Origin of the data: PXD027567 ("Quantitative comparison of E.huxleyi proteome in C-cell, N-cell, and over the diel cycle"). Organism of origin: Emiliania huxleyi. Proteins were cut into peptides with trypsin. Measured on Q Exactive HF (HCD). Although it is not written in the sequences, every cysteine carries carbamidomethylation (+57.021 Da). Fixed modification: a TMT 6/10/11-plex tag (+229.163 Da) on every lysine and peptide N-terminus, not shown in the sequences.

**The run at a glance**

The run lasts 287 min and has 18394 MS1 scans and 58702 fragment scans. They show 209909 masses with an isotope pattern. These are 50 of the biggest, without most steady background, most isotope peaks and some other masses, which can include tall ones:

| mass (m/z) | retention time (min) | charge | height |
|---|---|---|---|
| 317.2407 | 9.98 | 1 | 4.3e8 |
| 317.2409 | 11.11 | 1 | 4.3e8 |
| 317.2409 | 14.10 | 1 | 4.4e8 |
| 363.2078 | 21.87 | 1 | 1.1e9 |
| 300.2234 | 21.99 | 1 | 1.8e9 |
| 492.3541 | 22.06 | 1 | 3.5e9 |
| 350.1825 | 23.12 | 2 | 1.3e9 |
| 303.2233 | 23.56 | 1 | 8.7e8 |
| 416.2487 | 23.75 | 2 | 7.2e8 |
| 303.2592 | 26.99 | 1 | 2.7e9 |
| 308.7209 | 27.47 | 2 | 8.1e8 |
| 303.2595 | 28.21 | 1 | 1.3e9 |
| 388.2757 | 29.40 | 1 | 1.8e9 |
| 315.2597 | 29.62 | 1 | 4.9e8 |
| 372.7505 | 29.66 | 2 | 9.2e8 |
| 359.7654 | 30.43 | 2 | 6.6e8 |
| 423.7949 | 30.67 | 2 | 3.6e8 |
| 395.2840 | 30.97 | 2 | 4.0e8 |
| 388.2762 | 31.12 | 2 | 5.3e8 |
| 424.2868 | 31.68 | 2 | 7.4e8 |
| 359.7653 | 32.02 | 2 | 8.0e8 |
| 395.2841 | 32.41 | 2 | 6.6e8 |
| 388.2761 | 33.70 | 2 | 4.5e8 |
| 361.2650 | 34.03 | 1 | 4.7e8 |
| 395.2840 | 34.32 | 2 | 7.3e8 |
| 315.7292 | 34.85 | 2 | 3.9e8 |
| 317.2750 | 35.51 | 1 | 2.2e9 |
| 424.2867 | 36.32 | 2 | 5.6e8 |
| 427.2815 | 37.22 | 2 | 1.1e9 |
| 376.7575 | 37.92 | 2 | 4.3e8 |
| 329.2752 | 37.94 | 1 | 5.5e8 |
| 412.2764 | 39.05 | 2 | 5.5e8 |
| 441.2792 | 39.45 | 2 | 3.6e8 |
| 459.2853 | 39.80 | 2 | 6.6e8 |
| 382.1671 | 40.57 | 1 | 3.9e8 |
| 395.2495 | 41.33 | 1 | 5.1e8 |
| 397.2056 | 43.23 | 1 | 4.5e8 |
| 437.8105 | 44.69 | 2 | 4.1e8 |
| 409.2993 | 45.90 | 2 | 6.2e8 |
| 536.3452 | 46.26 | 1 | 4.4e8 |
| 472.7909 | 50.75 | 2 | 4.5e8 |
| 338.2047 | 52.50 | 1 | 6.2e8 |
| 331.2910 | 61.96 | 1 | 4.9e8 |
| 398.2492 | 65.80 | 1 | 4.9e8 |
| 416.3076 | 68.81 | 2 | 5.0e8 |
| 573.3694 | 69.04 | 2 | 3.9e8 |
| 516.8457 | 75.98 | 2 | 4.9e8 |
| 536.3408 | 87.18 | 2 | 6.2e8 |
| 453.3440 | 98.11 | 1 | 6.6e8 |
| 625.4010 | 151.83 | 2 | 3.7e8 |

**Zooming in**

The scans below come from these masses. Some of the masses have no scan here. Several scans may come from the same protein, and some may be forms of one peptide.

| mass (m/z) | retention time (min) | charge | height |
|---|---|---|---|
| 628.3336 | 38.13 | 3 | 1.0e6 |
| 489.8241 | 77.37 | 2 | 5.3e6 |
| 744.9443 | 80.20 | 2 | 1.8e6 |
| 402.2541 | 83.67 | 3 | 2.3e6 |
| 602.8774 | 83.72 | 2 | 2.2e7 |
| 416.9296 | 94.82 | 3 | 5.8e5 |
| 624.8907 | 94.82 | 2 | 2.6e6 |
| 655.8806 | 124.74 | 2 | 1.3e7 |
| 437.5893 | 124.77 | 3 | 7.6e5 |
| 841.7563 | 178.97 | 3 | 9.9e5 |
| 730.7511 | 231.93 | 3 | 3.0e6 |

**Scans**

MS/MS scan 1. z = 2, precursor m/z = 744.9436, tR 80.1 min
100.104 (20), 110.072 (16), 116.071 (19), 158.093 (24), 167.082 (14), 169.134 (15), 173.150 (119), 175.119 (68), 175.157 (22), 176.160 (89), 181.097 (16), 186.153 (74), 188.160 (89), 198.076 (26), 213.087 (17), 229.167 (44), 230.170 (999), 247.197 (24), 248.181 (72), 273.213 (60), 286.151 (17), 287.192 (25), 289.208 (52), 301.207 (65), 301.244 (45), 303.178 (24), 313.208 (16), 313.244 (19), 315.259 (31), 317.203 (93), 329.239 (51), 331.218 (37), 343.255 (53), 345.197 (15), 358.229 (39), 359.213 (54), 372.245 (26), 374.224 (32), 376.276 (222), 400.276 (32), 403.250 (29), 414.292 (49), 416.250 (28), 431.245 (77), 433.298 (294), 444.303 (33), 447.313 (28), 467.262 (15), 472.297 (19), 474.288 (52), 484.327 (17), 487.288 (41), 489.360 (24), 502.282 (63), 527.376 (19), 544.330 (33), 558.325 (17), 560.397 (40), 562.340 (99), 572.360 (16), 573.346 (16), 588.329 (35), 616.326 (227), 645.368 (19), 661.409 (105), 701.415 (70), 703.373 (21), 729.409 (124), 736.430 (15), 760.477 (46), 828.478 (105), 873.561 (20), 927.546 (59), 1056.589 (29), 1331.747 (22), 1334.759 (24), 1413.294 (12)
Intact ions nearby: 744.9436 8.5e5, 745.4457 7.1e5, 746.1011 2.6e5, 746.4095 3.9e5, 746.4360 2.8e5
What it could be:
1) SGGANLVVEGK (prob. 99%)
Protein: VDE lipocalin domain-containing protein (EHUX00137_LOCUS20185, A0A7S3WF04)
Fragment matches: 376.276 (y1); 433.298 (y2); 562.340 (y3); 661.409 (y4); 760.477 (y5); 873.561 (y6); 317.203 (b1); 374.224 (b2); 431.245 (b3); 502.282 (b4); 616.326 (b5); 729.409 (b6); 828.478 (b7); 927.546 (b8); 1056.589 (b9); 544.330 (y3-H2O); 289.208 (a1); 403.250 (a3); 474.288 (a4); 588.329 (a5); 701.415 (a6); 736.430 (prec-NH3++); 230.170 (whole tag)

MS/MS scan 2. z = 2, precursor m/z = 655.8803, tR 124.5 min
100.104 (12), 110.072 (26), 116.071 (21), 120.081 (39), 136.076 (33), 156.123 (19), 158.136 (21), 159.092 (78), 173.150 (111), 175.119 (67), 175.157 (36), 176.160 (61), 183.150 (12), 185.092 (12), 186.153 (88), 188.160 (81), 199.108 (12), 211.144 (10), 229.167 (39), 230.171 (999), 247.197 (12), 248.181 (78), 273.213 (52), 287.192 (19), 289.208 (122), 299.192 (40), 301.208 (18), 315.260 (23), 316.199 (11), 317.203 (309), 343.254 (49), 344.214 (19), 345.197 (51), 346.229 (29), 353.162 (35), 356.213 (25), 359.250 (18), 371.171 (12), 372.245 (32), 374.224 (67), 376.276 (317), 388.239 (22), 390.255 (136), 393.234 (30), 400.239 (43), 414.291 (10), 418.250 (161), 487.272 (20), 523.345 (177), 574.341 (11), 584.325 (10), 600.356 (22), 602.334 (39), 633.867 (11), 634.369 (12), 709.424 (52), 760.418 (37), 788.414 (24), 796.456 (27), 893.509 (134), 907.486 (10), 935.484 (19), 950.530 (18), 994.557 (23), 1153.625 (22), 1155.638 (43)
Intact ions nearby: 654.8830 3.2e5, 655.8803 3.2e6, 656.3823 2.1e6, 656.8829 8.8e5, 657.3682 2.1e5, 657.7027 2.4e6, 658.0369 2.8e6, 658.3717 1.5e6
What it could be:
1) STPSWFK (prob. 99%)
Protein: Small ribosomal subunit protein uS15 N-terminal domain-containing protein (EHUX00137_LOCUS18327, A0A7S3WDT7)
Fragment matches: 376.276 (y1); 523.345 (y2); 709.424 (y3); 796.456 (y4); 893.509 (y5); 994.557 (y6); 317.203 (b1); 418.250 (b2); 602.334 (b4); 788.414 (b5); 935.484 (b6); 359.250 (y1-NH3); 400.239 (b2-H2O); 584.325 (b4-H2O); 289.208 (a1); 390.255 (a2); 574.341 (a4); 760.418 (a5); 907.486 (a6); 185.092 (PS internal); 199.108 (TP internal); 353.162 (PSW-H2O internal); 371.171 (PSW internal); 120.081 (immonium F); 159.092 (immonium W); 230.171 (whole tag)

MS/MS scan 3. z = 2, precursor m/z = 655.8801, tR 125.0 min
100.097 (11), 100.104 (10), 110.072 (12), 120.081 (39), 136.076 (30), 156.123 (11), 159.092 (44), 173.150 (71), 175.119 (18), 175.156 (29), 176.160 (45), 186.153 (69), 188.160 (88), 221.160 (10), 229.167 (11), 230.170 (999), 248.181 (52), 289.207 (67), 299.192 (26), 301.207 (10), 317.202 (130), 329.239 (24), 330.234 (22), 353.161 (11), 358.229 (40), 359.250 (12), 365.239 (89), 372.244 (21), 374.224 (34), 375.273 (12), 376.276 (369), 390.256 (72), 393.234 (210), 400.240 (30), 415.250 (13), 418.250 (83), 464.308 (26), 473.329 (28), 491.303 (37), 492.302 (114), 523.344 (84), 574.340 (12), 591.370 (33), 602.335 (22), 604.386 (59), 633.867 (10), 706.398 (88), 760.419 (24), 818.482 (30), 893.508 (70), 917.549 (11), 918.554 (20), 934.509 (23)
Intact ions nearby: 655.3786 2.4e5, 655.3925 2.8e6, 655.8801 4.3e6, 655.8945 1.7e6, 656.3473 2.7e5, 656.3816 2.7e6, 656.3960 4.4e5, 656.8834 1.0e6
Same precursor as scan 2. Shared peaks include scan 2's b1, b2, b4, y1, y2 and y5.
What it could be:
1) STPSWFK (prob. 98%)
Protein: Small ribosomal subunit protein uS15 N-terminal domain-containing protein (EHUX00137_LOCUS18327, A0A7S3WDT7)
Fragment matches: 376.276 (y1); 523.344 (y2); 893.508 (y5); 317.202 (b1); 418.250 (b2); 602.335 (b4); 359.250 (y1-NH3); 400.240 (b2-H2O); 289.207 (a1); 390.256 (a2); 574.340 (a4); 120.081 (immonium F); 159.092 (immonium W); 230.170 (whole tag)
Another precursor seems to contribute: YVVDIDK, charge 2, m/z 655.39; its peaks: 491.303 (y2); 492.302 (b2); 591.370 (b3); 604.386 (y3); 706.398 (b4); 818.482 (y5); 917.549 (y6); 934.509 (b6)

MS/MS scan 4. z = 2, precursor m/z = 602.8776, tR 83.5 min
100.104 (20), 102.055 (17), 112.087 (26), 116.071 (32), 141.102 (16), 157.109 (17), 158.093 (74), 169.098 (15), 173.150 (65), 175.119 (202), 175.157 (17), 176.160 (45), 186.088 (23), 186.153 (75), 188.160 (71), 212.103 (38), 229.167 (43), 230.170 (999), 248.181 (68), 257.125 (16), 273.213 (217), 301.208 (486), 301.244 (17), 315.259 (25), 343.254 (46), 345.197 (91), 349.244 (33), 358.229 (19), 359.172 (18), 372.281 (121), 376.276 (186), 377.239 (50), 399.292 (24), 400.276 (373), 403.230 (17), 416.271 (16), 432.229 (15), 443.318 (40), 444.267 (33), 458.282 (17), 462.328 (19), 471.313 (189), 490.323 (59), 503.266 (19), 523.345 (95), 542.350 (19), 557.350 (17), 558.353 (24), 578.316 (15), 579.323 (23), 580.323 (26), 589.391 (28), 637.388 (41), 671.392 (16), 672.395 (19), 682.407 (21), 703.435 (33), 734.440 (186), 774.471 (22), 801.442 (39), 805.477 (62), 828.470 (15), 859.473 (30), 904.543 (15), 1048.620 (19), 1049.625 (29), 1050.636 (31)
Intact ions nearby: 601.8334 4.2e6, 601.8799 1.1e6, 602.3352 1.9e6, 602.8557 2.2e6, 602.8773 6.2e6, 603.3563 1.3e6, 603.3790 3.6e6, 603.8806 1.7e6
What it could be:
1) AVAPNFK (prob. 99%)
Protein: Small ribosomal subunit protein uS15 N-terminal domain-containing protein (EHUX00137_LOCUS18327, A0A7S3WDT7)
Fragment matches: 376.276 (y1); 523.345 (y2); 637.388 (y3); 734.440 (y4); 805.477 (y5); 904.543 (y6); 301.208 (b1); 400.276 (b2); 471.313 (b3); 682.407 (b5); 444.267 (y6-NH3++); 273.213 (a1); 372.281 (a2); 443.318 (a3); 141.102 (AP-CO internal); 169.098 (AP internal); 212.103 (PN internal); 359.172 (PNF internal); 230.170 (whole tag)

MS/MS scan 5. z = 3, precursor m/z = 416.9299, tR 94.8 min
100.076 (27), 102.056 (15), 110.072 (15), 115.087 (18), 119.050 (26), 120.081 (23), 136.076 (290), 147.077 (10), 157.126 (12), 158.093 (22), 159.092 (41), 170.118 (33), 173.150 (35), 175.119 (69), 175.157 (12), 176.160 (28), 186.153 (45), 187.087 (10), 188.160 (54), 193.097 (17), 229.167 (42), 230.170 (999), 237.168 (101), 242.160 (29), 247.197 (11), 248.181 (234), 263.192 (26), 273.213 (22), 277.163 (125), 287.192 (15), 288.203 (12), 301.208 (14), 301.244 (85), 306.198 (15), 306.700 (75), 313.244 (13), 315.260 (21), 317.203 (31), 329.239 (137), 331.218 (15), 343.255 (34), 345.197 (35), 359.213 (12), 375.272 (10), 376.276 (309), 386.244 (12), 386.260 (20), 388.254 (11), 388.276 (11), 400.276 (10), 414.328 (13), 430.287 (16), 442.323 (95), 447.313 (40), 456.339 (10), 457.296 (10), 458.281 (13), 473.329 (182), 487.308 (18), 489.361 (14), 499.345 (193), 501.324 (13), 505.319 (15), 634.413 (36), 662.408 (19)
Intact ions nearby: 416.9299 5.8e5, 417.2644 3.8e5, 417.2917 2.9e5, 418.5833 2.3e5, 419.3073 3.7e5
What it could be:
1) VLGYNPK (prob. 95%)
Protein: VDE lipocalin domain-containing protein (EHUX00137_LOCUS20185, A0A7S3WF04)
Fragment matches: 376.276 (y1); 473.329 (y2); 237.168 (y2++); 329.239 (b1); 442.323 (b2); 499.345 (b3); 662.408 (b4); 301.244 (a1); 414.328 (a2); 634.413 (a4); 136.076 (immonium Y); 230.170 (whole tag)

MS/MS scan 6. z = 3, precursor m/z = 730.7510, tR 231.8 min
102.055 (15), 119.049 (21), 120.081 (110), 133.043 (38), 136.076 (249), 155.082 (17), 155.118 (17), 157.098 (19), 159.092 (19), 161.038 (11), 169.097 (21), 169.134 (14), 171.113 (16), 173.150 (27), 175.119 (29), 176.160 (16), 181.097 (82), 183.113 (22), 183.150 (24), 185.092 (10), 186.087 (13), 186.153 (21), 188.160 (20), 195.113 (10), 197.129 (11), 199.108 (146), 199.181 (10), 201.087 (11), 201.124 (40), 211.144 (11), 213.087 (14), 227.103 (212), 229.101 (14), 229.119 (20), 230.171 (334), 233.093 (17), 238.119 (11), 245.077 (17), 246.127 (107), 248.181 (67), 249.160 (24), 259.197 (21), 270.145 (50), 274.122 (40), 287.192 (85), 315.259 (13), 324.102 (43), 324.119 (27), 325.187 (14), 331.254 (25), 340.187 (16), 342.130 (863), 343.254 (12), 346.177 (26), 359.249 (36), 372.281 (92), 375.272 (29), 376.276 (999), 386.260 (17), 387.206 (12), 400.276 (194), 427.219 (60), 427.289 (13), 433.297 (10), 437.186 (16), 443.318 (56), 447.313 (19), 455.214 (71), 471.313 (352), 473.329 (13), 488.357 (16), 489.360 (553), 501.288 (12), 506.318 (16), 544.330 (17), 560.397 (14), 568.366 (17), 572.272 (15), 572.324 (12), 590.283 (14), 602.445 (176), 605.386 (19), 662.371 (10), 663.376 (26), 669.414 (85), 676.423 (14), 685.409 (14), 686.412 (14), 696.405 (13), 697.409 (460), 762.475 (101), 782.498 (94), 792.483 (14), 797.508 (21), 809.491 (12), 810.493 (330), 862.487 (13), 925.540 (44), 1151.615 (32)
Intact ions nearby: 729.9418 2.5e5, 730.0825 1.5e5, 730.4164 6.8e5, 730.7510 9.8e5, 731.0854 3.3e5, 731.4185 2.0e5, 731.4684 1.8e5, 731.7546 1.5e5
What it could be:
1) GLAPEIPEDLYCLIK via the M+1 peak (prob. 99%)
Protein: Small ribosomal subunit protein uS15 N-terminal domain-containing protein (EHUX00137_LOCUS18327, A0A7S3WDT7)
Fragment matches: 376.276 (y1); 489.360 (y2); 602.445 (y3); 762.475 (y4); 925.540 (y5); 287.192 (b1); 400.276 (b2); 471.313 (b3); 568.366 (b4); 697.409 (b5); 810.493 (b6); 1151.615 (b9); 359.249 (y1-NH3); 792.483 (b6-H2O); 259.197 (a1); 372.281 (a2); 443.318 (a3); 669.414 (a5); 782.498 (a6); 169.097 (AP internal); 183.150 (IP-CO internal); 199.108 (PE-CO internal); 201.124 (DL-CO internal); 211.144 (IP internal); 227.103 (PE internal); 229.119 (DL internal); 245.077 (ED internal); 246.127 (CL-CO internal); 274.122 (CL internal); 324.102 (YC internal); 324.119 (PED-H2O internal); 340.187 (PEI internal); 342.130 (PED internal); 387.206 (CLI internal); 437.186 (LYC internal); 455.214 (IPED internal); 102.055 (immonium E); 133.043 (immonium C(cam)); 136.076 (immonium Y); 230.171 (whole tag)

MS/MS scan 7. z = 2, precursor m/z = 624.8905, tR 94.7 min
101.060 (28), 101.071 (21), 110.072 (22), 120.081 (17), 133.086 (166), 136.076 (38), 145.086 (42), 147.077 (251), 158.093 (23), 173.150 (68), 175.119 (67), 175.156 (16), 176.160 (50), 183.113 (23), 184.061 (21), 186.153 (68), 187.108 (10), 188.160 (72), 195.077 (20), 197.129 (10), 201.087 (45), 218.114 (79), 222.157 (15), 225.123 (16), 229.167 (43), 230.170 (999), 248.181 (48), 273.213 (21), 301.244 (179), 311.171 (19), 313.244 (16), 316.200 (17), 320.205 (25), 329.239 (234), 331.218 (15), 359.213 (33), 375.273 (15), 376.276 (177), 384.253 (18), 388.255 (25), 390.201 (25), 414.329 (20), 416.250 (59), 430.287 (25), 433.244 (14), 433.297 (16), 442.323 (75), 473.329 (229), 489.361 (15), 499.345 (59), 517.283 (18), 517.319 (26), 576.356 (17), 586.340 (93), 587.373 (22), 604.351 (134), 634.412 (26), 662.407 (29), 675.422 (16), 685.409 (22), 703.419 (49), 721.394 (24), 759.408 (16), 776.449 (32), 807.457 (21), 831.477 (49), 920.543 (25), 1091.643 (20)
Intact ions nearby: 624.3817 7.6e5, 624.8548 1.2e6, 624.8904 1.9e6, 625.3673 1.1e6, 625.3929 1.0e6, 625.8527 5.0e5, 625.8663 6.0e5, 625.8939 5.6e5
The same neutral mass as scan 5, at another charge and at about the same time. Recurring here: that scan's b1, b2, b3, b4, y1 and y2.
What it could be:
1) VLGYNPK (prob. 99%)
Protein: VDE lipocalin domain-containing protein (EHUX00137_LOCUS20185, A0A7S3WF04)
Fragment matches: 376.276 (y1); 473.329 (y2); 587.373 (y3); 807.457 (y5); 920.543 (y6); 329.239 (b1); 442.323 (b2); 499.345 (b3); 662.407 (b4); 776.449 (b5); 301.244 (a1); 414.329 (a2); 634.412 (a4); 136.076 (immonium Y); 230.170 (whole tag)

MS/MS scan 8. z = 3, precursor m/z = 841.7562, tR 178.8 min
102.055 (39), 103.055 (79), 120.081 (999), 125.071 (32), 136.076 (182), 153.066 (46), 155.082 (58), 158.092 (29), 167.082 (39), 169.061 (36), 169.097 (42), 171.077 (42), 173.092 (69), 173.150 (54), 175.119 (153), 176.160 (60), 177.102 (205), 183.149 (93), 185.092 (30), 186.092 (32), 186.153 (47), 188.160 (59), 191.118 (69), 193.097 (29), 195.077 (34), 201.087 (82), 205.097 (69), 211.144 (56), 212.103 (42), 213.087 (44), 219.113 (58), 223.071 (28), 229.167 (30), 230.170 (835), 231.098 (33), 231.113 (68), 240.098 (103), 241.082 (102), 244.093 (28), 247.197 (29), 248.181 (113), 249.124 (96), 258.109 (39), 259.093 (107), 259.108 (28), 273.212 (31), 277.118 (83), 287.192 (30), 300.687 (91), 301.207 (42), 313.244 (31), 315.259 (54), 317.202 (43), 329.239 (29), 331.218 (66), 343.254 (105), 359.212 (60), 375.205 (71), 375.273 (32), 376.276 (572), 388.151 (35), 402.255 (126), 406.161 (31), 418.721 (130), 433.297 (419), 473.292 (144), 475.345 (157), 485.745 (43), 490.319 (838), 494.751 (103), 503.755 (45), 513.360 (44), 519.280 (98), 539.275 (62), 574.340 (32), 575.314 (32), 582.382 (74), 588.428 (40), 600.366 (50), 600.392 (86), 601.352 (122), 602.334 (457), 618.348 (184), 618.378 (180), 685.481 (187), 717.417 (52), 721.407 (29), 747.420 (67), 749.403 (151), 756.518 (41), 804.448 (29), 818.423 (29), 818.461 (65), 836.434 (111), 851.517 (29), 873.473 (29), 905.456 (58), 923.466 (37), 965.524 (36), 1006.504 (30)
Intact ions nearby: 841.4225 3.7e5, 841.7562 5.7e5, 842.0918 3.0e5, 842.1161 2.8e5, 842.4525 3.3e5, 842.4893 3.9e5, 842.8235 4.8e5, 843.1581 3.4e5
What it could be:
1) TAAEFSSTAGFEEFAEQGGK via the M+1 peak (prob. 99%)
Protein: VDE lipocalin domain-containing protein (EHUX00137_LOCUS20185, A0A7S3WF04)
Fragment matches: 376.276 (y1); 433.297 (y2); 490.319 (y3); 618.378 (y4); 747.420 (y5); 818.461 (y6); 965.524 (y7); 331.218 (b1); 402.255 (b2); 473.292 (b3); 602.334 (b4); 749.403 (b5); 836.434 (b6); 923.466 (b7); 600.366 (y4-H2O); 601.352 (y4-NH3); 539.275 (y8-NH3++); 818.423 (b6-H2O); 905.456 (b7-H2O); 1006.504 (b8-H2O); 574.340 (a4); 721.407 (a5); 155.082 (TA-H2O internal); 173.092 (TA internal); 177.102 (GF-CO internal); 191.118 (FA-CO internal); 201.087 (AE internal); 205.097 (GF internal); 219.113 (FA internal); 231.098 (EE-CO internal); 240.098 (EQ-H2O internal); 241.082 (EE-H2O internal); 249.124 (EF-CO internal); 258.109 (EQ internal); 259.093 (EE internal); 259.108 (EF-H2O internal); 277.118 (EF internal); 388.151 (FEE-H2O internal); 406.161 (FEE internal); 102.055 (immonium E); 120.081 (immonium F); 230.170 (whole tag)

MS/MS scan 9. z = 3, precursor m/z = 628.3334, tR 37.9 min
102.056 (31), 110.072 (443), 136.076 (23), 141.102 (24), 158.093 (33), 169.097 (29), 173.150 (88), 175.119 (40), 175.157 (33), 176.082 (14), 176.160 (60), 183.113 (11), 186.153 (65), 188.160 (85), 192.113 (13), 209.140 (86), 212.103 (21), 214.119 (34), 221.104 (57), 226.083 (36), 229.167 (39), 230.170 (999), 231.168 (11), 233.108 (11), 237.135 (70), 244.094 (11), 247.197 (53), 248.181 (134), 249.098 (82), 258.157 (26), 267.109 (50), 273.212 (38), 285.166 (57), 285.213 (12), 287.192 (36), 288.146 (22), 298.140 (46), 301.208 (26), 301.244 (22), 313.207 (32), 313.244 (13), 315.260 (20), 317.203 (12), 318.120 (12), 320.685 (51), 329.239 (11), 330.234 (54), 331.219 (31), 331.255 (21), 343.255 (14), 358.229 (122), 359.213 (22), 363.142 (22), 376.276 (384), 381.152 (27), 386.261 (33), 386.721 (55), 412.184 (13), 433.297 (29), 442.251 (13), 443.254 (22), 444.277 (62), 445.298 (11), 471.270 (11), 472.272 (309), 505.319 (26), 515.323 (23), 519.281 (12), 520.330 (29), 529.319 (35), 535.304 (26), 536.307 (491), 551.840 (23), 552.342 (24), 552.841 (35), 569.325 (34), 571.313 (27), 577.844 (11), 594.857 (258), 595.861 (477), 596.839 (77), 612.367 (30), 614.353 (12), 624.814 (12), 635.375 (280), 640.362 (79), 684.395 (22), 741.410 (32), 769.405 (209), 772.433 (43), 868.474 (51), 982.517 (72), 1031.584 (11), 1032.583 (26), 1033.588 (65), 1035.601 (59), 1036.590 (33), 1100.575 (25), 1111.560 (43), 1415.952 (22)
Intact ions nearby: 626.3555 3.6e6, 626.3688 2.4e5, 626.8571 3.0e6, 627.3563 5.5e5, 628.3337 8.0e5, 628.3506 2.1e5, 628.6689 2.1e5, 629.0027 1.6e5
What it could be:
1) QNPAEVNEHVCK (prob. 99%)
Protein: Small ribosomal subunit protein uS15 N-terminal domain-containing protein (EHUX00137_LOCUS18327, A0A7S3WDT7)
Fragment matches: 376.276 (y1); 536.307 (y2); 635.375 (y3); 772.433 (y4); 386.721 (y4++); 358.229 (b1); 472.272 (b2); 569.325 (b3); 640.362 (b4); 769.405 (b5); 868.474 (b6); 982.517 (b7); 1111.560 (b8); 624.814 (b9++); 519.281 (y2-NH3); 330.234 (a1); 444.277 (a2); 612.367 (a4); 741.410 (a5); 298.140 (PAE internal); 363.142 (NEH-H2O internal); 381.152 (NEH internal); 412.184 (NPAE internal); 102.056 (immonium E); 110.072 (immonium H); 230.170 (whole tag)

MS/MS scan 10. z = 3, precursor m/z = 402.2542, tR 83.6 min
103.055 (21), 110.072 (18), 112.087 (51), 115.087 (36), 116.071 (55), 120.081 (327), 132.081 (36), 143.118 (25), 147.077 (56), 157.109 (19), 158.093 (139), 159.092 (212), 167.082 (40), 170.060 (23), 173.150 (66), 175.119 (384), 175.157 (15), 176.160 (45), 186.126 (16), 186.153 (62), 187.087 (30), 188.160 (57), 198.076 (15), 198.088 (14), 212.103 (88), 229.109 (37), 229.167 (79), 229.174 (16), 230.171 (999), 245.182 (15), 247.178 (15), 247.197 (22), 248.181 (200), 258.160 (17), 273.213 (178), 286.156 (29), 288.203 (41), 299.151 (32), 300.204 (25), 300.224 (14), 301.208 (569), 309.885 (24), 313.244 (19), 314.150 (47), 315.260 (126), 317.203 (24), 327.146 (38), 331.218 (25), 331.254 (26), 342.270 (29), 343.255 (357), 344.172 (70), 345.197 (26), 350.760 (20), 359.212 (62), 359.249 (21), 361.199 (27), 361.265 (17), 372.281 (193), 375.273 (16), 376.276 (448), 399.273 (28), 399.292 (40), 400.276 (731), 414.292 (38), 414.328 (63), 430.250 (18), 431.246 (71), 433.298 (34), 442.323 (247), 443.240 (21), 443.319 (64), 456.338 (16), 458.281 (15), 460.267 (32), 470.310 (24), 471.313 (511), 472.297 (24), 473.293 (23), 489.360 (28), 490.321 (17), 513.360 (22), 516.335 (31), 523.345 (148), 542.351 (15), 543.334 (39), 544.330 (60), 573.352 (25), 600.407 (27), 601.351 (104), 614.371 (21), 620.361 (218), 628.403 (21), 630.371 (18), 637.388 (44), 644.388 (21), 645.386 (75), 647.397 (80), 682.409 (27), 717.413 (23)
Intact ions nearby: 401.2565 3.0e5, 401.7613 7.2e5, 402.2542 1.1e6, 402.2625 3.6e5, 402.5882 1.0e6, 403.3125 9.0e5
Same neutral mass as scan 4, at another charge and at about the same time. Recurring here: scan 4's b1, b2, b3, b5, y1, y2 and y3.
What it could be:
1) AVAPNFK (prob. 95%)
Protein: Small ribosomal subunit protein uS15 N-terminal domain-containing protein (EHUX00137_LOCUS18327, A0A7S3WDT7)
Fragment matches: 376.276 (y1); 523.345 (y2); 637.388 (y3); 301.208 (b1); 400.276 (b2); 471.313 (b3); 682.409 (b5); 359.249 (y1-NH3); 620.361 (y3-NH3); 717.413 (y4-NH3); 359.212 (y4-NH3++); 273.213 (a1); 372.281 (a2); 443.319 (a3); 212.103 (PN internal); 120.081 (immonium F); 230.171 (whole tag)

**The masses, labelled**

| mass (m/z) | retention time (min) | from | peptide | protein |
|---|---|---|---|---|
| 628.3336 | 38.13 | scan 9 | QNPAEVNEHVCK | Small ribosomal subunit protein uS15 N-terminal domain-containing protein (A0A7S3WDT7) |
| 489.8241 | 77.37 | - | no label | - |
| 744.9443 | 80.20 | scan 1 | SGGANLVVEGK | VDE lipocalin domain-containing protein (A0A7S3WF04) |
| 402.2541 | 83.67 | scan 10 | AVAPNFK | Small ribosomal subunit protein uS15 N-terminal domain-containing protein (A0A7S3WDT7) |
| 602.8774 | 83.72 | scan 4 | AVAPNFK | Small ribosomal subunit protein uS15 N-terminal domain-containing protein (A0A7S3WDT7) |
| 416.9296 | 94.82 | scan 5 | VLGYNPK | VDE lipocalin domain-containing protein (A0A7S3WF04) |
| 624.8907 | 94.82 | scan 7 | VLGYNPK | VDE lipocalin domain-containing protein (A0A7S3WF04) |
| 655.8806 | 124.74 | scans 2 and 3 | STPSWFK | Small ribosomal subunit protein uS15 N-terminal domain-containing protein (A0A7S3WDT7) |
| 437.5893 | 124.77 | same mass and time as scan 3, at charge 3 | STPSWFK | Small ribosomal subunit protein uS15 N-terminal domain-containing protein (A0A7S3WDT7) |
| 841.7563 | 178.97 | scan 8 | TAAEFSSTAGFEEFAEQGGK via the M+1 peak | VDE lipocalin domain-containing protein (A0A7S3WF04) |
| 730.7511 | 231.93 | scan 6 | GLAPEIPEDLYCLIK via the M+1 peak | Small ribosomal subunit protein uS15 N-terminal domain-containing protein (A0A7S3WDT7) |

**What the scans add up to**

- Scans 1, 5, 7 and 8: 3 peptides of VDE lipocalin domain-containing protein (EHUX00137_LOCUS20185, A0A7S3WF04). These scans cover residues 139-158, 260-266 and 317-327 of its 453 residues.
- Scans 2, 3, 4, 6, 9 and 10: 4 peptides of Small ribosomal subunit protein uS15 N-terminal domain-containing protein (EHUX00137_LOCUS18327, A0A7S3WDT7). These scans cover residues 35-53, 93-107 and 148-154 of its 165 residues.